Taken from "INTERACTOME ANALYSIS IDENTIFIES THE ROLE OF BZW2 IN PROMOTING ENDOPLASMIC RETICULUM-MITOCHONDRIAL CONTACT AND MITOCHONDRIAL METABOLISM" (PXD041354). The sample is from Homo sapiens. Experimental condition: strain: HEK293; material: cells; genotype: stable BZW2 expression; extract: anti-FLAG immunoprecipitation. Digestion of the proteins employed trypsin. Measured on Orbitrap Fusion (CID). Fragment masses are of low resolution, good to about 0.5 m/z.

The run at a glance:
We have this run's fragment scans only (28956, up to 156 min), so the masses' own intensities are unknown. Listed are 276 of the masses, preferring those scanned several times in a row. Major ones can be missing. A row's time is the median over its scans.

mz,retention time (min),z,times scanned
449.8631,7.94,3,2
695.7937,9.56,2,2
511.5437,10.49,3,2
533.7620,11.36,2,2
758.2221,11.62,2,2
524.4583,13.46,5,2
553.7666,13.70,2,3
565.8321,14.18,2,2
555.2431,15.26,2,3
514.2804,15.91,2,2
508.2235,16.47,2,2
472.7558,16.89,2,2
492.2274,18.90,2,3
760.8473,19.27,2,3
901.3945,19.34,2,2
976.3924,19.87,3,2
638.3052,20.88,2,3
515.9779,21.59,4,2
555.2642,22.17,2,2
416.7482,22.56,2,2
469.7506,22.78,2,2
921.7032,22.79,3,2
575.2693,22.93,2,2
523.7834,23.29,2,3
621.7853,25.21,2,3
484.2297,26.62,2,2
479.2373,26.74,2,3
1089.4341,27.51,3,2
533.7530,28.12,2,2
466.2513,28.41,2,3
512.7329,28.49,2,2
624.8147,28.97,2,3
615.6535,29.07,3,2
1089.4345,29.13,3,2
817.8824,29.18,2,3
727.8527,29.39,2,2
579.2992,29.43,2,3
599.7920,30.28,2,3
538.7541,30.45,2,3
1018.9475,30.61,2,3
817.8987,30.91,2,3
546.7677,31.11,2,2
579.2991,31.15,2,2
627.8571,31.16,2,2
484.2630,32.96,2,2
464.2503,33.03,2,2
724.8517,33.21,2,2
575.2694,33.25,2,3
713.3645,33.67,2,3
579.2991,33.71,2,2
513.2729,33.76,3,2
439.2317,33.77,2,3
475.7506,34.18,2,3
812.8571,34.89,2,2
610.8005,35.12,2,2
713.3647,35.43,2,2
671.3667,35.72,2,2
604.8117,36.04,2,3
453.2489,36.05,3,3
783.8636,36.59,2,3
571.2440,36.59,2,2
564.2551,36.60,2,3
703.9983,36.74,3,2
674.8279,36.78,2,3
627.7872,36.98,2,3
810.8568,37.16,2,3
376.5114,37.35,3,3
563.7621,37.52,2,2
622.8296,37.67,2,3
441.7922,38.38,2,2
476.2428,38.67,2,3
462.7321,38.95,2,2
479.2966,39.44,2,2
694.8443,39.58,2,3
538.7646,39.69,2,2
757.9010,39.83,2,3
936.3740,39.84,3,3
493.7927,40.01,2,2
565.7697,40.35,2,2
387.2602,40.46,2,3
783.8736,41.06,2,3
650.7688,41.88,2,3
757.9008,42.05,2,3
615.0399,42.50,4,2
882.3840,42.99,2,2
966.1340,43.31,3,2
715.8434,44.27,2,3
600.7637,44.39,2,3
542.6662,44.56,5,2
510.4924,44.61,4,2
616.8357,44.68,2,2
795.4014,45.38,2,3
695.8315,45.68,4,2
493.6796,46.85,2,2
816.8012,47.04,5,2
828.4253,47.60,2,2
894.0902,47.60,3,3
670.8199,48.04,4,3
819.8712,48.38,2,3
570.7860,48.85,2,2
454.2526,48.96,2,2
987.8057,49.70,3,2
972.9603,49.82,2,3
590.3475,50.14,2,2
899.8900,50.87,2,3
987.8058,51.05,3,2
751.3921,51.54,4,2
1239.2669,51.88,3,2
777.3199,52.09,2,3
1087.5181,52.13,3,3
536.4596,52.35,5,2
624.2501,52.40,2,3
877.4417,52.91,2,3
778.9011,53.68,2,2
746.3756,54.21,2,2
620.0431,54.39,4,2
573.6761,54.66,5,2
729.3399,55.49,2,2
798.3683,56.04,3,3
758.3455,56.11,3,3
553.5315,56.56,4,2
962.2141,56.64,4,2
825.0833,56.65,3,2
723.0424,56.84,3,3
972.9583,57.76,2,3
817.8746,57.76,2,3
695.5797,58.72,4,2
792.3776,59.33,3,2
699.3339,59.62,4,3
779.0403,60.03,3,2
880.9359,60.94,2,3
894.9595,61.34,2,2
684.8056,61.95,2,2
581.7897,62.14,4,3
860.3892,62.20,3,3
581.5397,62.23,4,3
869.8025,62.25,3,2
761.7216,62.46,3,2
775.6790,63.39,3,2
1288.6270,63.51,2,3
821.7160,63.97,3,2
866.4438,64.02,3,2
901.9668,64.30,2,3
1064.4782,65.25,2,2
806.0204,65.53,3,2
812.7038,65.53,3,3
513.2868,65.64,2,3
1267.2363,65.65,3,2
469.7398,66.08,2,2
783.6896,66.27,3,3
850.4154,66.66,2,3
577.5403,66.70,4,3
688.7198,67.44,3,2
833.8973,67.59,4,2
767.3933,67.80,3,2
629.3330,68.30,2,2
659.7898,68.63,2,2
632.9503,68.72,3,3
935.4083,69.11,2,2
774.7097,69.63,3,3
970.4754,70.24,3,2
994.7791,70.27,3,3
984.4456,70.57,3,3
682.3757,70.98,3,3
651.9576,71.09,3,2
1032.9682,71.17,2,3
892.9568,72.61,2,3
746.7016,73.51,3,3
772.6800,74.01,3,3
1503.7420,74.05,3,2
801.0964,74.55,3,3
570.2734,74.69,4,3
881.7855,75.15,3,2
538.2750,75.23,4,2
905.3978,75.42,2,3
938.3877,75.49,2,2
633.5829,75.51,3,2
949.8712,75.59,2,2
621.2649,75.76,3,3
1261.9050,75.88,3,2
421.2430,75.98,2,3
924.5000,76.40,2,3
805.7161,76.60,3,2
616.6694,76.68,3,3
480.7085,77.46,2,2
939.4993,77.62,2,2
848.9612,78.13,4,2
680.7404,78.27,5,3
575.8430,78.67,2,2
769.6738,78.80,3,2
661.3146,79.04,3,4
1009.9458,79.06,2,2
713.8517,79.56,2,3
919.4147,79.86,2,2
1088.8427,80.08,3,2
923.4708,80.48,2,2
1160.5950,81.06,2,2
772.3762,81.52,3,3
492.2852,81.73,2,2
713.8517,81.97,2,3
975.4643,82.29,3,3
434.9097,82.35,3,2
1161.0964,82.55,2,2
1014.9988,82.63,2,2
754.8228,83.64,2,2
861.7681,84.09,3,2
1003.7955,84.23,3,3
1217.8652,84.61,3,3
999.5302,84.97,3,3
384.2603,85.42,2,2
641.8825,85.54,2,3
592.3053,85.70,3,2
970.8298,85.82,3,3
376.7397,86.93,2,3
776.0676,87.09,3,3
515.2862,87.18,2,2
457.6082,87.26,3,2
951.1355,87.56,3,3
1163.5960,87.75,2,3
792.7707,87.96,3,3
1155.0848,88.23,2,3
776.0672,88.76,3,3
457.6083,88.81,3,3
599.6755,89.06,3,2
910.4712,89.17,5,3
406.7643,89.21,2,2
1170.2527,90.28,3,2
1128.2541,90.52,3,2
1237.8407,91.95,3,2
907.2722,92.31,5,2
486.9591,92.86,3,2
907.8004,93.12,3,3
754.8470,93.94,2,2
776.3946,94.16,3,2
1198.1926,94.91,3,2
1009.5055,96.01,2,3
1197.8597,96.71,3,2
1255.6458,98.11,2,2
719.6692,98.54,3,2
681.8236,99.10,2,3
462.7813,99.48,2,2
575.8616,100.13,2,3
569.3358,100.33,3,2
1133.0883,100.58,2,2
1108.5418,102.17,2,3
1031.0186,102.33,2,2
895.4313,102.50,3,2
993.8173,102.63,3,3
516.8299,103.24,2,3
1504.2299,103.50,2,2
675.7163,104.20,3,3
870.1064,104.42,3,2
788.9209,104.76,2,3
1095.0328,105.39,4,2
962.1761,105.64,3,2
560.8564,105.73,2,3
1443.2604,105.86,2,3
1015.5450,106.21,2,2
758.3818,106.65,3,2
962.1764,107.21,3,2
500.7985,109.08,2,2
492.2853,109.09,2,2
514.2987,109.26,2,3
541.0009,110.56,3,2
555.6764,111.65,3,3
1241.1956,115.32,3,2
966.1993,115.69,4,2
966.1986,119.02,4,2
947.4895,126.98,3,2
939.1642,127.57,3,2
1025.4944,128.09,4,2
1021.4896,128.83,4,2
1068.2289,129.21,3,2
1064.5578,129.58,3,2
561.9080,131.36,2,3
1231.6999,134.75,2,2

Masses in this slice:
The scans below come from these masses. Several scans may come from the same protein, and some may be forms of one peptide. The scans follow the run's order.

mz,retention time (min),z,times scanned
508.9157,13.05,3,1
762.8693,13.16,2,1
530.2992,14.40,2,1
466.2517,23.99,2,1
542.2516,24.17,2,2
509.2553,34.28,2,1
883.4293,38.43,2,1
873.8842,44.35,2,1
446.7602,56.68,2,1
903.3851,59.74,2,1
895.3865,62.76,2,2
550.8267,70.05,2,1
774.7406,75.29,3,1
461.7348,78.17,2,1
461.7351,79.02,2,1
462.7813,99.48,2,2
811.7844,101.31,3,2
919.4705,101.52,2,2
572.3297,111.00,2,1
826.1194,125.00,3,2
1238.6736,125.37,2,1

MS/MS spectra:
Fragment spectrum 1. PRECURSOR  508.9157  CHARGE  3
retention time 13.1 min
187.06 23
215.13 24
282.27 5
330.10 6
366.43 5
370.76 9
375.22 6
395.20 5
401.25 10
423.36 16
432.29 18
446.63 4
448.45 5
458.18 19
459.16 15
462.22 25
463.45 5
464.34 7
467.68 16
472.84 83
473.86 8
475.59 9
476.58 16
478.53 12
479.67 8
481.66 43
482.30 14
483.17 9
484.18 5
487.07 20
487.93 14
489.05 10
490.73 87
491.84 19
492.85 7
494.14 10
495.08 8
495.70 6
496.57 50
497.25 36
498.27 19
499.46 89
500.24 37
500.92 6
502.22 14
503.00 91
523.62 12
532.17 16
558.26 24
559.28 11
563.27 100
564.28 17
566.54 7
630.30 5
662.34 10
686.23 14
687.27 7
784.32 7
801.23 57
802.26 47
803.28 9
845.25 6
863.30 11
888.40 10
Interpreted peaks: y5 = 563.27, precursor-H2O 3+ = 503.00, b9-H2O 2+ = 472.84, b9 2+ = 481.66, y4 = 462.22, b4-H2O = 458.18, b8 2+ or y8 2+ = 432.29, y5 iso1 = 564.28, b8-H2O 2+ or y8-H2O 2+ = 423.36, y9 2+ = 467.68, b10 2+ = 532.17, b8 or y8 = 863.30, y6 or b6 = 662.34, b3-H2O = 330.10, y5 2+ = 282.27
Proposed sequence: M(+15.99)AEKDANSVTSSLR
P(correct): 99%

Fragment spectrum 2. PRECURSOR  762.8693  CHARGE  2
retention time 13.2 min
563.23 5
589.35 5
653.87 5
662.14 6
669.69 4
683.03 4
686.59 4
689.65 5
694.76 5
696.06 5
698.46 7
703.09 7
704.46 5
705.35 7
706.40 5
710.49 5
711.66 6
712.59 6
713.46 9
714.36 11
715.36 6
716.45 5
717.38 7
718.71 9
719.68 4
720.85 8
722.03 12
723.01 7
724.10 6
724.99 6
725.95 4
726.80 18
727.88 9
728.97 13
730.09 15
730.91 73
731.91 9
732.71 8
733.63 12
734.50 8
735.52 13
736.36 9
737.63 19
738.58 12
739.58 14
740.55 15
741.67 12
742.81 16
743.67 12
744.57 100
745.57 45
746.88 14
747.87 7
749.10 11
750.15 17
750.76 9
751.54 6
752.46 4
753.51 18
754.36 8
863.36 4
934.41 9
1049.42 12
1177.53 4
Interpreted peaks: y10 = 1049.42, y9 = 934.41, y11 = 1177.53
Proposed sequence: M(+15.99)AEKDANSVTSSLR
P(correct): 99%

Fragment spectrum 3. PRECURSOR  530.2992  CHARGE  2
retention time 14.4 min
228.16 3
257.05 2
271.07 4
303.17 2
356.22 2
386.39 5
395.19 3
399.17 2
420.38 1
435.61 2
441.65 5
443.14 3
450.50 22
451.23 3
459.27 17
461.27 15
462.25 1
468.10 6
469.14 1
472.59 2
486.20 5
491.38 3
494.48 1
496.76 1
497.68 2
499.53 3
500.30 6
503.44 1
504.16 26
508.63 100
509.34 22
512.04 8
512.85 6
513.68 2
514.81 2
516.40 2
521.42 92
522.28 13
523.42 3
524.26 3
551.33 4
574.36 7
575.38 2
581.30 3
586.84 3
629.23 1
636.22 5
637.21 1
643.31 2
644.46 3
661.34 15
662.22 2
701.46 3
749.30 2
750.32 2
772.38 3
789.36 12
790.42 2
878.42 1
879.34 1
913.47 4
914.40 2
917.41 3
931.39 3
Interpreted peaks: precursor-H2O 2+ = 521.42, y8-H2O 2+ = 450.50, y8 2+ = 459.27, y4 = 461.27, y6 = 661.34, y7 = 789.36, y5 = 574.36, b4-H2O = 468.10, b4 = 486.20, b2 = 271.07, b8 = 913.47, y7 2+ = 395.19, b5-H2O = 581.30, y8 = 917.41, y7-NH3 = 772.38, b3 = 399.17, y7 iso1 = 790.42, y6-H2O = 643.31, y5 iso1 = 575.38, y6 iso1 = 662.22, b8 iso1 = 914.40, y2 = 303.17, y4 iso1 = 462.25
Proposed sequence: (+43.01)-VQQSLGTRK
P(correct): 90%

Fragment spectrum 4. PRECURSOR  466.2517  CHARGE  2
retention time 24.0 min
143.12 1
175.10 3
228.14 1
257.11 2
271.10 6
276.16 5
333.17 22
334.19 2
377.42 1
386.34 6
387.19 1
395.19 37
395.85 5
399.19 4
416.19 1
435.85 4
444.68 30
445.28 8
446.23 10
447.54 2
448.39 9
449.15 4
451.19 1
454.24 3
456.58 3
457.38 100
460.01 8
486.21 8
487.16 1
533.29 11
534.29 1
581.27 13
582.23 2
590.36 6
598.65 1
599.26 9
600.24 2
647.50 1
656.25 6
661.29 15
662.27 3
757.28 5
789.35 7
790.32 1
Against scan 3, this peptide measures about 128.10 Da lighter. The peaks in common include that scan's b2, b3 and b4. Moved by the same mass: scan 3's y2 to 175.10 (y1 here), y4 to 333.17 (y3 here), y5 to 446.23 (y4 here), y6 to 533.29 (y5 here), y7 to 661.29 (y6 here).
Interpreted peaks: precursor-H2O 2+ = 457.38, y7 2+ = 395.19, y3 = 333.17, y6 = 661.29, b5-H2O = 581.27, y5 = 533.29, y4 = 446.23, b5 = 599.26, b4 = 486.21, y7 = 789.35, b2 = 271.10, b6 = 656.25, b7 = 757.28, y2 = 276.16, b3 = 399.19, y1 = 175.10, y6 iso1 = 662.27, b5 iso1 = 600.24, y7 iso1 = 790.32, y5 iso1 = 534.29, b4 iso1 = 487.16
Proposed sequence: (+43.01)-VQQSLGTR
P(correct): 90%

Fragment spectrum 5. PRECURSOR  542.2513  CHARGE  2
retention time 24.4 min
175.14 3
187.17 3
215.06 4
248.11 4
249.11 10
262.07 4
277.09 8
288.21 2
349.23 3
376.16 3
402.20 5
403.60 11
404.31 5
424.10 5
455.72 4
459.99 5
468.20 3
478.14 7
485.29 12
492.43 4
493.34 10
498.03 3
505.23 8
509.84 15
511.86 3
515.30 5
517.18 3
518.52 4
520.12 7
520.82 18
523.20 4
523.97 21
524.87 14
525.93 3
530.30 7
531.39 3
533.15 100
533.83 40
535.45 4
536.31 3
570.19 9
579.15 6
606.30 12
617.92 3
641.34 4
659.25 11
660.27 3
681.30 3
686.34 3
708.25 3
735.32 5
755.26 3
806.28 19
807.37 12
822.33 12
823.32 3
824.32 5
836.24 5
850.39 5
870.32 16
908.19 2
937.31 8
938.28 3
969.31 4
Interpreted peaks: precursor-H2O 2+ = 533.15, y5 = 606.30, y7 = 822.33, y8 2+ = 485.29, y4 = 505.23, b8 = 937.31, b4 = 478.14, b5 = 579.15, y6 = 735.32, b7 = 836.24, b2 = 262.07, y8 = 969.31, y2 = 248.11, y3 = 376.16, b8 iso1 = 938.28, b6 = 708.25, b3 = 349.23, y7 iso1 = 823.32
Proposed sequence: (+43.01)-AFSETEQTK
P(correct): 90%

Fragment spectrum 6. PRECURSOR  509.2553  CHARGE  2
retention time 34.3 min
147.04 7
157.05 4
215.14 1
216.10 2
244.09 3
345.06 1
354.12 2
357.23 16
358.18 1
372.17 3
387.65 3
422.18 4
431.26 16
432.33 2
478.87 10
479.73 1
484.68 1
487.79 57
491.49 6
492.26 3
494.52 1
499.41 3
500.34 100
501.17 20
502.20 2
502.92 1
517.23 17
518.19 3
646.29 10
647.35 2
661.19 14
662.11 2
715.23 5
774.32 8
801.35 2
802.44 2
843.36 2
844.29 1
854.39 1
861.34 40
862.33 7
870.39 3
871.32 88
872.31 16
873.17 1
Interpreted peaks: precursor-H2O 2+ = 500.34, b7 = 871.32, y7 = 861.34, y4 = 517.23, b7 iso1 = 872.31, y3 = 357.23, y7 2+ = 431.26, b5 = 661.19, y5 = 646.29, y6 = 774.32, y7 iso1 = 862.33, y1 = 147.04, y7-H2O 2+ = 422.18, b1 = 157.05, b2 = 244.09, y6 2+ = 387.65, b3 = 372.17, y4 iso1 = 518.19, b3-H2O = 354.12, b5 iso1 = 662.11, a2 = 216.10, y5 iso1 = 647.35, y3 iso1 = 358.18
Proposed sequence: (+43.01)-LSQEC(+57.02)PIK
P(correct): 90%

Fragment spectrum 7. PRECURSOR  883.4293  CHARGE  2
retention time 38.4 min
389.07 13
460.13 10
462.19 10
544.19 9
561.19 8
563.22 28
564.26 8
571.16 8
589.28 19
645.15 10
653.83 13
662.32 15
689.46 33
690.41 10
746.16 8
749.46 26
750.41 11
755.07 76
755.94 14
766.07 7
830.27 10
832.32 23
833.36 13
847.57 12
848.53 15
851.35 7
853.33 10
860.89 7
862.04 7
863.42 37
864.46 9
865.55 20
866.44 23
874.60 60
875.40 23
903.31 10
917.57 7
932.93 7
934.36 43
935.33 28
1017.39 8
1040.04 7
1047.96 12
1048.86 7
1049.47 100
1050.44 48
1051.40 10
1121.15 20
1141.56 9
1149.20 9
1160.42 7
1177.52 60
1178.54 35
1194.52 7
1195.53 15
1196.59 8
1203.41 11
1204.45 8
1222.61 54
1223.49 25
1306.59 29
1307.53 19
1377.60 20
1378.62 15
Against scan 2, this peptide measures about 241.12 Da heavier. The peaks in common include scan 2's y9, y10 and y11.
Interpreted peaks: y10 = 1049.47, y14 2+ = 755.07, precursor-H2O 2+ = 874.60, y11 = 1177.52, y10 iso1 = 1050.44, y9 = 934.36, y8 = 863.42, y11 iso1 = 1178.54, y13 2+ = 689.46, y12 = 1306.59, y9 iso1 = 935.33, y5 = 563.22, y7 = 749.46, b7 = 832.32, y13 = 1377.60, y12 iso1 = 1307.53, b5 or y11 2+ = 589.28, y6 = 662.32, y13 iso1 = 1378.62, y12 2+ = 653.83, b7 iso1 = 833.36, b3 = 389.07, b11 = 1203.41, y7 iso1 = 750.41, y4 = 462.19, b8 = 903.31, b4 = 460.13, y8 iso1 = 864.46, y5 iso1 = 564.26, a5 = 561.19, b9 = 1017.39, b5-H2O = 571.16, b11 iso1 = 1204.45, y11-NH3 = 1160.42
Proposed sequence: AWMAEKDANSVTSSLR
P(correct): 99%

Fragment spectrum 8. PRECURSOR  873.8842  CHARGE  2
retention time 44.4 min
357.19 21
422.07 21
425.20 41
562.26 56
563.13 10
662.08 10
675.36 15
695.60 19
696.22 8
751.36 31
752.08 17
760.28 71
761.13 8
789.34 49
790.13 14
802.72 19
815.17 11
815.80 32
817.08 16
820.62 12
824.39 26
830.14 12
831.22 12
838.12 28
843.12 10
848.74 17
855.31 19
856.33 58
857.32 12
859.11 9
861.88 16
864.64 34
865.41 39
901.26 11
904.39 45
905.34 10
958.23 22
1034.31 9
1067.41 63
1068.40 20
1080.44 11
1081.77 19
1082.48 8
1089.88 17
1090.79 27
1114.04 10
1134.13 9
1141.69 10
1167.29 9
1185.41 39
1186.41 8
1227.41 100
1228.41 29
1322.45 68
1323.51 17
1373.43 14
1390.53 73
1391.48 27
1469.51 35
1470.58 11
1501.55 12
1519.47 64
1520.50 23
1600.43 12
Interpreted peaks: y9 = 1227.41, y10 = 1390.53, y11 2+ = 760.28, b10 = 1322.45, y11 = 1519.47, y8 = 1067.41, y4 = 562.26, y6 = 789.34, y7 = 904.39, y3 = 425.20, b9 = 1185.41, b11 = 1469.51, precursor-H2O 2+ = 864.64, y9 iso1 = 1228.41, y10 iso1 = 1391.48, y12 2+ = 824.39, y11 iso1 = 1520.50, b7 = 958.23, b3 = 357.19, y8 iso1 = 1068.40, b10 iso1 = 1323.51, y5 = 675.36, y11-H2O = 1501.55, b11 iso1 = 1470.58, y7 iso1 = 905.34, y4 iso1 = 563.13, b6 = 843.12, b9 iso1 = 1186.41
Proposed sequence: VQEYC(+57.02)YDNIHFMK
P(correct): 99%

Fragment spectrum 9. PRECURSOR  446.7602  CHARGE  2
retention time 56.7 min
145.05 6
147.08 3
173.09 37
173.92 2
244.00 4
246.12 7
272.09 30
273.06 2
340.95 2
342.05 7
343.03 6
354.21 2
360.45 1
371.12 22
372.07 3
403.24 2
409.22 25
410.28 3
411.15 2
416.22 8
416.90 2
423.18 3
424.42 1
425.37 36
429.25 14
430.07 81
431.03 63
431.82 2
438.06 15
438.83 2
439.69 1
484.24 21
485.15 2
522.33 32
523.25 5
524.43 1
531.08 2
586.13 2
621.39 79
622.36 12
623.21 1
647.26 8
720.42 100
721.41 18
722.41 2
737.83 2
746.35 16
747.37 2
Interpreted peaks: y6 = 720.42, y5 = 621.39, b1 = 173.09, y4 = 522.33, b2 = 272.09, y3 = 409.22, b3 = 371.12, b4 = 484.24, y6 iso1 = 721.41, b6 = 746.35, precursor-H2O 2+ = 438.06, y5 iso1 = 622.36, b5 = 647.26, y2 = 246.12, a1 = 145.05, y4 iso1 = 523.25, y1 = 147.08, b3 iso1 = 372.07, y3 iso1 = 410.28, b6 iso1 = 747.37, b4 iso1 = 485.15
Proposed sequence: (+43.01)-EVVLYVK
P(correct): 90%

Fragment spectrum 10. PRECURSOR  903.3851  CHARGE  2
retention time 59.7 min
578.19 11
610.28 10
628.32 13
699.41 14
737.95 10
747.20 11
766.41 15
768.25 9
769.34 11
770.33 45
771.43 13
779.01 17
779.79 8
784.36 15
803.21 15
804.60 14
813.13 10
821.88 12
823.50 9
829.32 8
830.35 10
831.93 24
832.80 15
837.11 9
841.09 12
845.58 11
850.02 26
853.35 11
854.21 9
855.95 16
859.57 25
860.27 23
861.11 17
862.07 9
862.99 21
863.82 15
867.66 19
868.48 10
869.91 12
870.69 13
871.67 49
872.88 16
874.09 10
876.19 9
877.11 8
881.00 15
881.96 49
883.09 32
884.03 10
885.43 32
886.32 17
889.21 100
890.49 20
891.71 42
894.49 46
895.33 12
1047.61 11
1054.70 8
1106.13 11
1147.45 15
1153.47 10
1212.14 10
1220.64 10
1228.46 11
Interpreted peaks: none
Proposed sequence: no peptide assigned

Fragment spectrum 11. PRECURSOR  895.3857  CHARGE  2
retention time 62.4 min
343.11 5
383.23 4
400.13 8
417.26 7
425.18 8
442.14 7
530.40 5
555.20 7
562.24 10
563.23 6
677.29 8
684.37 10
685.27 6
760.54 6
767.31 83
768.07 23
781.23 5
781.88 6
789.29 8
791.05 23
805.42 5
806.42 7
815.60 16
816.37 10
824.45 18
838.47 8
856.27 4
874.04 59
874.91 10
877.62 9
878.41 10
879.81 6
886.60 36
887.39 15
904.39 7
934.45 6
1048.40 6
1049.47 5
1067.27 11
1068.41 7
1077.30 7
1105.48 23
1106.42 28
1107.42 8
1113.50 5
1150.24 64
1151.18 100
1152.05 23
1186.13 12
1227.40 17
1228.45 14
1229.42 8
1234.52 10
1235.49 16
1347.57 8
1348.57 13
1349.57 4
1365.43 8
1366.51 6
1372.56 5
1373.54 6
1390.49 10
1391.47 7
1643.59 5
Compared with scan 8, this peptide measures about 43.00 Da heavier. Shared peaks include scan 8's y4, y6, y7, y8, y9, y10, y11 2+ and y12 2+. Moved by the same mass: scan 8's b3 to 400.13, b10 to 1365.43.
Interpreted peaks: precursor-H2O 2+ = 886.60, y12 2+ = 824.45, y9 = 1227.40, b10-NH3 = 1348.57, y8 = 1067.27, y10 = 1390.49, y4 = 562.24, b10-H2O = 1347.57, b10 = 1365.43, b3 = 400.13, y3 = 425.18, y6 = 789.29, y10 iso1 = 1391.47, y7 = 904.39, y8 iso1 = 1068.41, y10-NH3 = 1373.54, b10 iso1 = 1366.51, y11 2+ = 760.54, y10-H2O = 1372.56, b12 = 1643.59, b3-NH3 = 383.23, b10-NH3 iso1 = 1349.57
Proposed sequence: (+43.01)-VQEYC(+57.02)YDNIHFMK
P(correct): 90%

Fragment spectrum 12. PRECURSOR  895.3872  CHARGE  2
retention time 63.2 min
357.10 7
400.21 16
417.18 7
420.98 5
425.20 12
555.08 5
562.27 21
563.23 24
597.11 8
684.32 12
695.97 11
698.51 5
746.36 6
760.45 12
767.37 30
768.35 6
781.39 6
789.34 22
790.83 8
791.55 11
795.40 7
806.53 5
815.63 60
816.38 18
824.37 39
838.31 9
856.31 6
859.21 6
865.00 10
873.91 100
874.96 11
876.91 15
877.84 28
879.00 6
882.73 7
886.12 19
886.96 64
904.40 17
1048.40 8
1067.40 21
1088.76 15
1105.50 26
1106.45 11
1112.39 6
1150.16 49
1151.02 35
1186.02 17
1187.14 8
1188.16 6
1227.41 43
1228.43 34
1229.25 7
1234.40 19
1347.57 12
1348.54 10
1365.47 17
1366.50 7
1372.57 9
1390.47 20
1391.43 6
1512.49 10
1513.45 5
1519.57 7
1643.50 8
Same precursor as scan 11. Recurring here: scan 11's y4, y6, y7, y8, y9, y10, y11 2+ and y12 2+.
Interpreted peaks: y9 = 1227.41, y12 2+ = 824.37, b4 = 563.23, y6 = 789.34, y8 = 1067.40, y4 = 562.27, y10 = 1390.47, b10 = 1365.47, y7 = 904.40, b3 = 400.21, b10-H2O = 1347.57, y3 = 425.20, y11 2+ = 760.45, y10 2+ = 695.97, b10-H2O iso1 = 1348.54, b11 = 1512.49, y10-H2O = 1372.57, b12 = 1643.50, b10 iso1 = 1366.50, y11 = 1519.57, y10 iso1 = 1391.43, b11 iso1 = 1513.45
Proposed sequence: (+43.01)-VQEYC(+57.02)YDNIHFMK
P(correct): 90%

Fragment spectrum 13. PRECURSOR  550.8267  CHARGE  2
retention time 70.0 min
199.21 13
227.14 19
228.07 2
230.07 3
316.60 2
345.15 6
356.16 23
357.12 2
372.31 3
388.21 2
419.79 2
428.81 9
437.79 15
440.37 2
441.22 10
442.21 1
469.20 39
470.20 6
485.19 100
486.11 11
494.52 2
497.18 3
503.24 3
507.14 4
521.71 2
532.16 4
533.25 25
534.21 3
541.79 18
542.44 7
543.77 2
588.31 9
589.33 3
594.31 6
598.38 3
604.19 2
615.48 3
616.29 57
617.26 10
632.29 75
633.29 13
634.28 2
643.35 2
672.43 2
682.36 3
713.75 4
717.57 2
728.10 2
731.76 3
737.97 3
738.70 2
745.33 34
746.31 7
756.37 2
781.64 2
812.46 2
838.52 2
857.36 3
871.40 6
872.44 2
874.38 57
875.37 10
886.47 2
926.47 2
Interpreted peaks: y4 = 485.19, y5 = 632.29, b5 = 616.29, y7 = 874.38, b4 = 469.20, y6 = 745.33, b3 = 356.16, b2 = 227.14, precursor-H2O 2+ = 541.79, y7 2+ = 437.79, a2 = 199.21, y5 iso1 = 633.29, y4 iso1 = 486.11, a4 = 441.22, y7 iso1 = 875.37, b5 iso1 = 617.26, a5 = 588.31, y7-H2O 2+ = 428.81, y6 iso1 = 746.31, b4 iso1 = 470.20, b5-H2O = 598.38, y7-NH3 = 857.36, y3 = 388.21, b7 = 812.46, b3 iso1 = 357.12, b8 = 926.47
Proposed sequence: LLELFPVNR
P(correct): 99%

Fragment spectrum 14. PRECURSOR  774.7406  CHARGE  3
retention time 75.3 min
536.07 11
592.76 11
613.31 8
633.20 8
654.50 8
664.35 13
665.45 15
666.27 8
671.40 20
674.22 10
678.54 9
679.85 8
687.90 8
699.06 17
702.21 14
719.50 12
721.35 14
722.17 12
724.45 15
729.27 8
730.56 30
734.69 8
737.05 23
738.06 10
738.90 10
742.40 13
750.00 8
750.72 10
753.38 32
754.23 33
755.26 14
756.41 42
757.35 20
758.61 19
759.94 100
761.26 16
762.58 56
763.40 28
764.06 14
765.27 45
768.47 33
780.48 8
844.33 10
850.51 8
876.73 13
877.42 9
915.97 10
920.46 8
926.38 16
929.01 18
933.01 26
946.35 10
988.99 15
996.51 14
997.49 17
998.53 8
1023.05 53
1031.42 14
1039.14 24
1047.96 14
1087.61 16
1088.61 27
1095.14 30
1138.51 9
Interpreted peaks: b17 2+ = 1023.05, b18 2+ = 1088.61, y15 2+ = 933.01, b12 2+ = 699.06, y16 2+ = 997.49, y7 = 926.38, y5 = 664.35, b10 2+ = 592.76, y4 = 536.07, y9 = 1138.51, b13 2+ = 780.48
Proposed sequence: LSQEC(+57.02)PIKEVVLYVKEEMK
P(correct): 99%

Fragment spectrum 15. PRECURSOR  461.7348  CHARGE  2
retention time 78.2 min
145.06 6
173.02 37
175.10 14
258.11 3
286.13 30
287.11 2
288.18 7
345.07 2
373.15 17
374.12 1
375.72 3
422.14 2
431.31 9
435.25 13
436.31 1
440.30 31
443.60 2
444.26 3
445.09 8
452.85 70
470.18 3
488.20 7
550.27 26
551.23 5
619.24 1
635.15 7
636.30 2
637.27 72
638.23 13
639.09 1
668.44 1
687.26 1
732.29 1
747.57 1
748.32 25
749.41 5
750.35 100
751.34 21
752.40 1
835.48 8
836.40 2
Interpreted peaks: y6 = 750.35, y5 = 637.27, precursor-H2O 2+ = 452.85, b1 = 173.02, b2 = 286.13, y4 = 550.27, b6 = 748.32, y6 iso1 = 751.34, b3 = 373.15, y1 = 175.10, y3 = 435.25, y5 iso1 = 638.23, b5 = 635.15, y2 = 288.18, b4 = 488.20, a1 = 145.06, y4 iso1 = 551.23, b6 iso1 = 749.41, a2 = 258.11, b4-H2O = 470.18, y6 2+ = 375.72, b5 iso1 = 636.30, y3 iso1 = 436.31, b3 iso1 = 374.12
Proposed sequence: (+43.01)-ELSDFLR
P(correct): 90%

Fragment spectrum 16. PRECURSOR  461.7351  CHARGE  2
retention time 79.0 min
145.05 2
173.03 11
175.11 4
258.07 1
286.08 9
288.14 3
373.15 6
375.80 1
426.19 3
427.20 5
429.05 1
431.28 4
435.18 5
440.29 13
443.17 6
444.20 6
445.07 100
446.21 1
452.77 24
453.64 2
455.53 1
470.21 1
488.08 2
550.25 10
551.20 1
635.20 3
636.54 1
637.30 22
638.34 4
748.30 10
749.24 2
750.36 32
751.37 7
The same precursor as scan 15. The peaks in common include that scan's b5, b6, y1, y2, y3, y4, y5 and y6.
Interpreted peaks: y6 = 750.36, precursor-H2O 2+ = 452.77, y5 = 637.30, b1 = 173.03, b6 = 748.30, y4 = 550.25, b2 = 286.08, y6 iso1 = 751.37, b3 = 373.15, y3 = 435.18, y5 iso1 = 638.34, y1 = 175.11, b5 = 635.20, y2 = 288.14, b4 = 488.08, a1 = 145.05, b6 iso1 = 749.24, y4 iso1 = 551.20, a2 = 258.07
Proposed sequence: (+43.01)-ELSDFLR
P(correct): 90%

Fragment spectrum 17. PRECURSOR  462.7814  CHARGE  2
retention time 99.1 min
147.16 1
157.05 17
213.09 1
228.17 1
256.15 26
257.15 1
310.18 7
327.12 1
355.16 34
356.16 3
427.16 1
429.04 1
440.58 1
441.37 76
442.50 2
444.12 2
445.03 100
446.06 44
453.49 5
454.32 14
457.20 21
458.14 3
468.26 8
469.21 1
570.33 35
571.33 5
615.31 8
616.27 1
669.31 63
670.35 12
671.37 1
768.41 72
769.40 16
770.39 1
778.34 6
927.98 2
Interpreted peaks: y6 = 768.41, y5 = 669.31, y4 = 570.33, b3 = 355.16, b2 = 256.15, y3 = 457.20, b1 = 157.05, y6 iso1 = 769.40, y5 iso1 = 670.35, b4 = 468.26, b5 = 615.31, y2 = 310.18, b6 = 778.34, y4 iso1 = 571.33, y3 iso1 = 458.14, b3 iso1 = 356.16, a2 = 228.17, b4 iso1 = 469.21, b5 iso1 = 616.27
Proposed sequence: (+43.01)-IVVLFYK
P(correct): 85%
Alternatives: something unlisted (confidence 15%)

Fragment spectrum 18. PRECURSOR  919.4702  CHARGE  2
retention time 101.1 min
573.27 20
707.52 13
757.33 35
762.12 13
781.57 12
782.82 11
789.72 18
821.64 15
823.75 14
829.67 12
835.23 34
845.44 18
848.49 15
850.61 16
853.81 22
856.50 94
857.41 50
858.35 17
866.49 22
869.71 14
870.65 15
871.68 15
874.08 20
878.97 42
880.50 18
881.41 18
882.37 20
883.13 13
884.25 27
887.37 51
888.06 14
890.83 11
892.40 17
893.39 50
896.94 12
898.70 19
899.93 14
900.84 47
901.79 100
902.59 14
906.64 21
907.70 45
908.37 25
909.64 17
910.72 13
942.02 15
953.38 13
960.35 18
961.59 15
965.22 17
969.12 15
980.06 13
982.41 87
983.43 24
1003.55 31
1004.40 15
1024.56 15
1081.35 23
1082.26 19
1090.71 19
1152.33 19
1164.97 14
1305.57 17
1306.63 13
Interpreted peaks: b8 = 856.50, y9 = 982.41, b8 iso1 = 857.41, b7 = 757.33, y8 = 835.23, b9 = 1003.55, y9 iso1 = 983.43, y10 = 1081.35, b5 = 573.27, b10 = 1090.71, y11 = 1152.33, y10 iso1 = 1082.26, b12 = 1305.57, b9 iso1 = 1004.40, b12 iso1 = 1306.63
Proposed sequence: QYAPLLAVFSSQGQSEL
P(correct): 50%
Alternatives: something unlisted (confidence 50%)

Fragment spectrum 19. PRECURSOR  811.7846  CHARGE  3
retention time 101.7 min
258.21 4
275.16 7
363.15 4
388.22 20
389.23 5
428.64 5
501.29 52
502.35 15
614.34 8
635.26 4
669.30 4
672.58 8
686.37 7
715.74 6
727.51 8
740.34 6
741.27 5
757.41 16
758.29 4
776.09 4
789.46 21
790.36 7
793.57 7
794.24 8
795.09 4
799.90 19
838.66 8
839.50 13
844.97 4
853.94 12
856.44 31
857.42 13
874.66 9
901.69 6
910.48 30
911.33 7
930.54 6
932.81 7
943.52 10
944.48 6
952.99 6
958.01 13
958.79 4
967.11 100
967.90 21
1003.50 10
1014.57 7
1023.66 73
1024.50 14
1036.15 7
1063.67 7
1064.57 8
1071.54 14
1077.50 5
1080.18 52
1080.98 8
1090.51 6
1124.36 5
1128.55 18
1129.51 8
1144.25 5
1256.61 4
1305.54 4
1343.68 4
Interpreted peaks: b18 2+ = 967.11, b19 2+ = 1023.66, y4 = 501.29, b20 2+ = 1080.18, b8 or y7 = 856.44, b17 2+ = 910.48, b15 2+ or y14 2+ = 789.46, y3 = 388.22, y10 = 1128.55, b7 = 757.41, y4 iso1 = 502.35, y9 = 1071.54, b18-H2O 2+ = 958.01, b16 2+ = 853.94, b9 = 1003.50, y8 = 943.52, y16 2+ = 874.66, y10 iso1 = 1129.51, y6 = 727.51, y5 = 614.34, b19-H2O 2+ = 1014.57, b6 = 686.37, y19 2+ = 1036.15, y2 = 275.16, b7-NH3 = 740.34, b10 = 1090.51, y8 iso1 = 944.48, y3 iso1 = 389.23, b16-H2O 2+ = 844.97, b7 iso1 = 758.29, b6-NH3 = 669.30, y11 = 1256.61, y12 = 1343.68, b12 = 1305.54, b3 = 363.15
Proposed sequence: QYAPLLAVFSSQGQSELILLQK
P(correct): 99%

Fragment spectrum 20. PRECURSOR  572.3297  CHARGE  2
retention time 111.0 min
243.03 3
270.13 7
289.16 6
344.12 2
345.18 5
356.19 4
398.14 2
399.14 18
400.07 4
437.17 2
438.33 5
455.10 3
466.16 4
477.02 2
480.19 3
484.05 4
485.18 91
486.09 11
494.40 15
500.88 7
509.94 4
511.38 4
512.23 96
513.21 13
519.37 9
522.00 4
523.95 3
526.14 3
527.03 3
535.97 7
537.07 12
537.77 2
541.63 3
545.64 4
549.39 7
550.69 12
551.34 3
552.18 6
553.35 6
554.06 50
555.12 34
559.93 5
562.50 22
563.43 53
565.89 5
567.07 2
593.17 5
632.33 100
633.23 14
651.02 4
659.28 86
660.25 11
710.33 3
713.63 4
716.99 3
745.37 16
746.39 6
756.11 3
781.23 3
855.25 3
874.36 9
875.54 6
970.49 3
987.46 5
Compared with scan 13, this peptide measures about 43.01 Da heavier. The peaks in common include that scan's y4, y5, y6 and y7. Shifted by that mass: scan 13's b2 to 270.13, b3 to 399.14, b4 to 512.23, b5 to 659.28.
Interpreted peaks: y5 = 632.33, b4 = 512.23, y4 = 485.18, b5 = 659.28, precursor-H2O 2+ = 563.43, b3 = 399.14, y6 = 745.37, y8 2+ = 494.40, y5 iso1 = 633.23, b4 iso1 = 513.21, y4 iso1 = 486.09, b5 iso1 = 660.25, y7 = 874.36, b2 = 270.13, y6 iso1 = 746.39, y2 = 289.16, y7 iso1 = 875.54, y8 = 987.46, b3 iso1 = 400.07, y8-NH3 = 970.49, y4 2+ = 243.03
Proposed sequence: (+43.01)-LLELFPVNR
P(correct): 90%

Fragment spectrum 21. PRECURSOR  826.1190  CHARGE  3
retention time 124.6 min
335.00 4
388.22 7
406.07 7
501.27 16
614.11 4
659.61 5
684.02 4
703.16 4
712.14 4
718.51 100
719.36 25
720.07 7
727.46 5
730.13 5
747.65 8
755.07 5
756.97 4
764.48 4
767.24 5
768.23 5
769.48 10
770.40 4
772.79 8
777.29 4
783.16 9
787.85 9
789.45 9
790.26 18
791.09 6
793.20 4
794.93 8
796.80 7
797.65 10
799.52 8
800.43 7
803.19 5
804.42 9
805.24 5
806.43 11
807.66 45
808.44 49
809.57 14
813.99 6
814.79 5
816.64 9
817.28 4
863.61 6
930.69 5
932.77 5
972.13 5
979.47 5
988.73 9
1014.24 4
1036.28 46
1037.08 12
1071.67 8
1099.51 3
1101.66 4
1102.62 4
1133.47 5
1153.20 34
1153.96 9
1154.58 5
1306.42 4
Compared with scan 19, the neutral mass is about 43.00 Da heavier. Shared peaks include that scan's y4, y6, y9 and y19 2+. Shifted by that mass, divided by the ion's charge: scan 19's b3 to 406.07, b10 to 1133.47, b18 2+ to 988.73, b20 2+ to 1101.66.
Interpreted peaks: y19 2+ = 1036.28, y21 2+ = 1153.20, y4 = 501.27, b18 2+ = 988.73, y14 2+ = 789.45, y9 = 1071.67, b3 = 406.07, y6 = 727.46, b10 = 1133.47, b2 = 335.00, b20 2+ = 1101.66
Proposed sequence: (+43.01)-QYAPLLAVFSSQGQSELILLQK
P(correct): 85%
Alternatives: something unlisted (confidence 15%)

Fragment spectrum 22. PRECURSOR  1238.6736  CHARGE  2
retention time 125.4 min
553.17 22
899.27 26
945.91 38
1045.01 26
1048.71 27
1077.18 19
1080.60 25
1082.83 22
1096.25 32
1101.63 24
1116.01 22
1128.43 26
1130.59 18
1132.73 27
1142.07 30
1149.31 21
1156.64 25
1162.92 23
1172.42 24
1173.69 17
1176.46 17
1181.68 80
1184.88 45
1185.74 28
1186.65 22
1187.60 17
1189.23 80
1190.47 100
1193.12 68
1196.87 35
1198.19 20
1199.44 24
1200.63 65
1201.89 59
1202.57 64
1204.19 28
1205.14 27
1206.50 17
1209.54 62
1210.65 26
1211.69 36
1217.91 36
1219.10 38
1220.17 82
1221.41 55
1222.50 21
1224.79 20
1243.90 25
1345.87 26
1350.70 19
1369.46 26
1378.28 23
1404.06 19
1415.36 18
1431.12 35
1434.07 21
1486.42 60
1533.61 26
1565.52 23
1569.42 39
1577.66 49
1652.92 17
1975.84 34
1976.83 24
Interpreted peaks: b11-H2O = 1202.57, y14 = 1577.66, b18 = 1975.84, b8 = 899.27, y10 = 1128.43, b14 = 1533.61, b18 iso1 = 1976.83
Proposed sequence: (+43.01)-QYAPLLAVFSSQGQSELILLQK
P(correct): 40%
Alternatives: something unlisted (confidence 60%)

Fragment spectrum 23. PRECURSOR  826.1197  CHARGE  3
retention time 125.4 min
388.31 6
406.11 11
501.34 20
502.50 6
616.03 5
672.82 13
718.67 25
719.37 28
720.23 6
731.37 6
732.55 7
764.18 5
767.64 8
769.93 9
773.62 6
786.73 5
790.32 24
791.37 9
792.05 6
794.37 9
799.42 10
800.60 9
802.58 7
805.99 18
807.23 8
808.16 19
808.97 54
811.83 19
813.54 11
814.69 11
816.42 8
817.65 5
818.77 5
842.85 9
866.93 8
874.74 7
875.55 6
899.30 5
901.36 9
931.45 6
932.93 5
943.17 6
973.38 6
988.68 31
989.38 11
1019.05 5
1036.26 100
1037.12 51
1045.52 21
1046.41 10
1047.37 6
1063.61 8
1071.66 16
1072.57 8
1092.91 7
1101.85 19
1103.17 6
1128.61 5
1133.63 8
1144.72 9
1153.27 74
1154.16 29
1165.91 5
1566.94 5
Same precursor as scan 21. Recurring here: scan 21's b3, b10, b18 2+, b20 2+, y4, y9, y19 2+ and y21 2+.
Interpreted peaks: y19 2+ = 1036.26, y21 2+ = 1153.27, b18 2+ = 988.68, b19 2+ = 1045.52, y4 = 501.34, b20 2+ = 1101.85, y9 = 1071.66, y12 2+ = 672.82, b3 = 406.11, b10 = 1133.63, b14 2+ = 767.64, y9 iso1 = 1072.57, y16 2+ = 874.74, y4 iso1 = 502.50, y3 = 388.31, b21 2+ = 1165.91, y10 = 1128.61, b8 = 899.30
Proposed sequence: (+43.01)-QYAPLLAVFSSQGQSELILLQK
P(correct): 85%
Alternatives: something unlisted (confidence 15%)

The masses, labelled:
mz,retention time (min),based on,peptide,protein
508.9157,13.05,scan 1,M(+15.99)AEKDANSVTSSLR,BZW2
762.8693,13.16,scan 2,M(+15.99)AEKDANSVTSSLR,BZW2
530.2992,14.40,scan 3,(+43.01)-VQQSLGTRK,BZW2
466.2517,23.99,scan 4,(+43.01)-VQQSLGTR,BZW2
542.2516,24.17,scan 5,(+43.01)-AFSETEQTK,BZW2
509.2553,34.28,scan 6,(+43.01)-LSQEC(+57.02)PIK,BZW2
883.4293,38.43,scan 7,AWMAEKDANSVTSSLR,BZW2
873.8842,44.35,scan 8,VQEYC(+57.02)YDNIHFMK,BZW2
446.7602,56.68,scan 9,(+43.01)-EVVLYVK,BZW2
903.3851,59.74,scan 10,no label,-
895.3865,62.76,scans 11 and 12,(+43.01)-VQEYC(+57.02)YDNIHFMK,BZW2
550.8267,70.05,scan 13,LLELFPVNR,BZW2
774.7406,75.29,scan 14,LSQEC(+57.02)PIKEVVLYVKEEMK,BZW2
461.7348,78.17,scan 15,(+43.01)-ELSDFLR,BZW2 (or a close relative)
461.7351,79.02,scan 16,(+43.01)-ELSDFLR,BZW2 (or a close relative)
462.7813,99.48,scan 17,(+43.01)-IVVLFYK,BZW2 (or a close relative)
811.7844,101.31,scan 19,QYAPLLAVFSSQGQSELILLQK,BZW2
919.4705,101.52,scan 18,QYAPLLAVFSSQGQSEL (only a guess),"BZW2, if the peptide is right"
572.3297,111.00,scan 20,(+43.01)-LLELFPVNR,BZW2
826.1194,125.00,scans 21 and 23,(+43.01)-QYAPLLAVFSSQGQSELILLQK,BZW2
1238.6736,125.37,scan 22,(+43.01)-QYAPLLAVFSSQGQSELILLQK (only a guess),"BZW2, if the peptide is right"

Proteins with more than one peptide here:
- Scans 1, 2, 3, 4, 5, 6, 7, 8, 9, 11, 12, 13, 14, 15, 16, 17, 19, 20, 21 and 23: 13 peptides of eIF5-mimic protein 1 (BZW2, Q9Y6E2). These scans cover residues 142-150, 193-208, 216-224, 241-256, 266-284, 324-358 and 363-369 of its 419 residues. 2 of the peptides could also come from a close relative. Scans 18 and 22 may belong here too.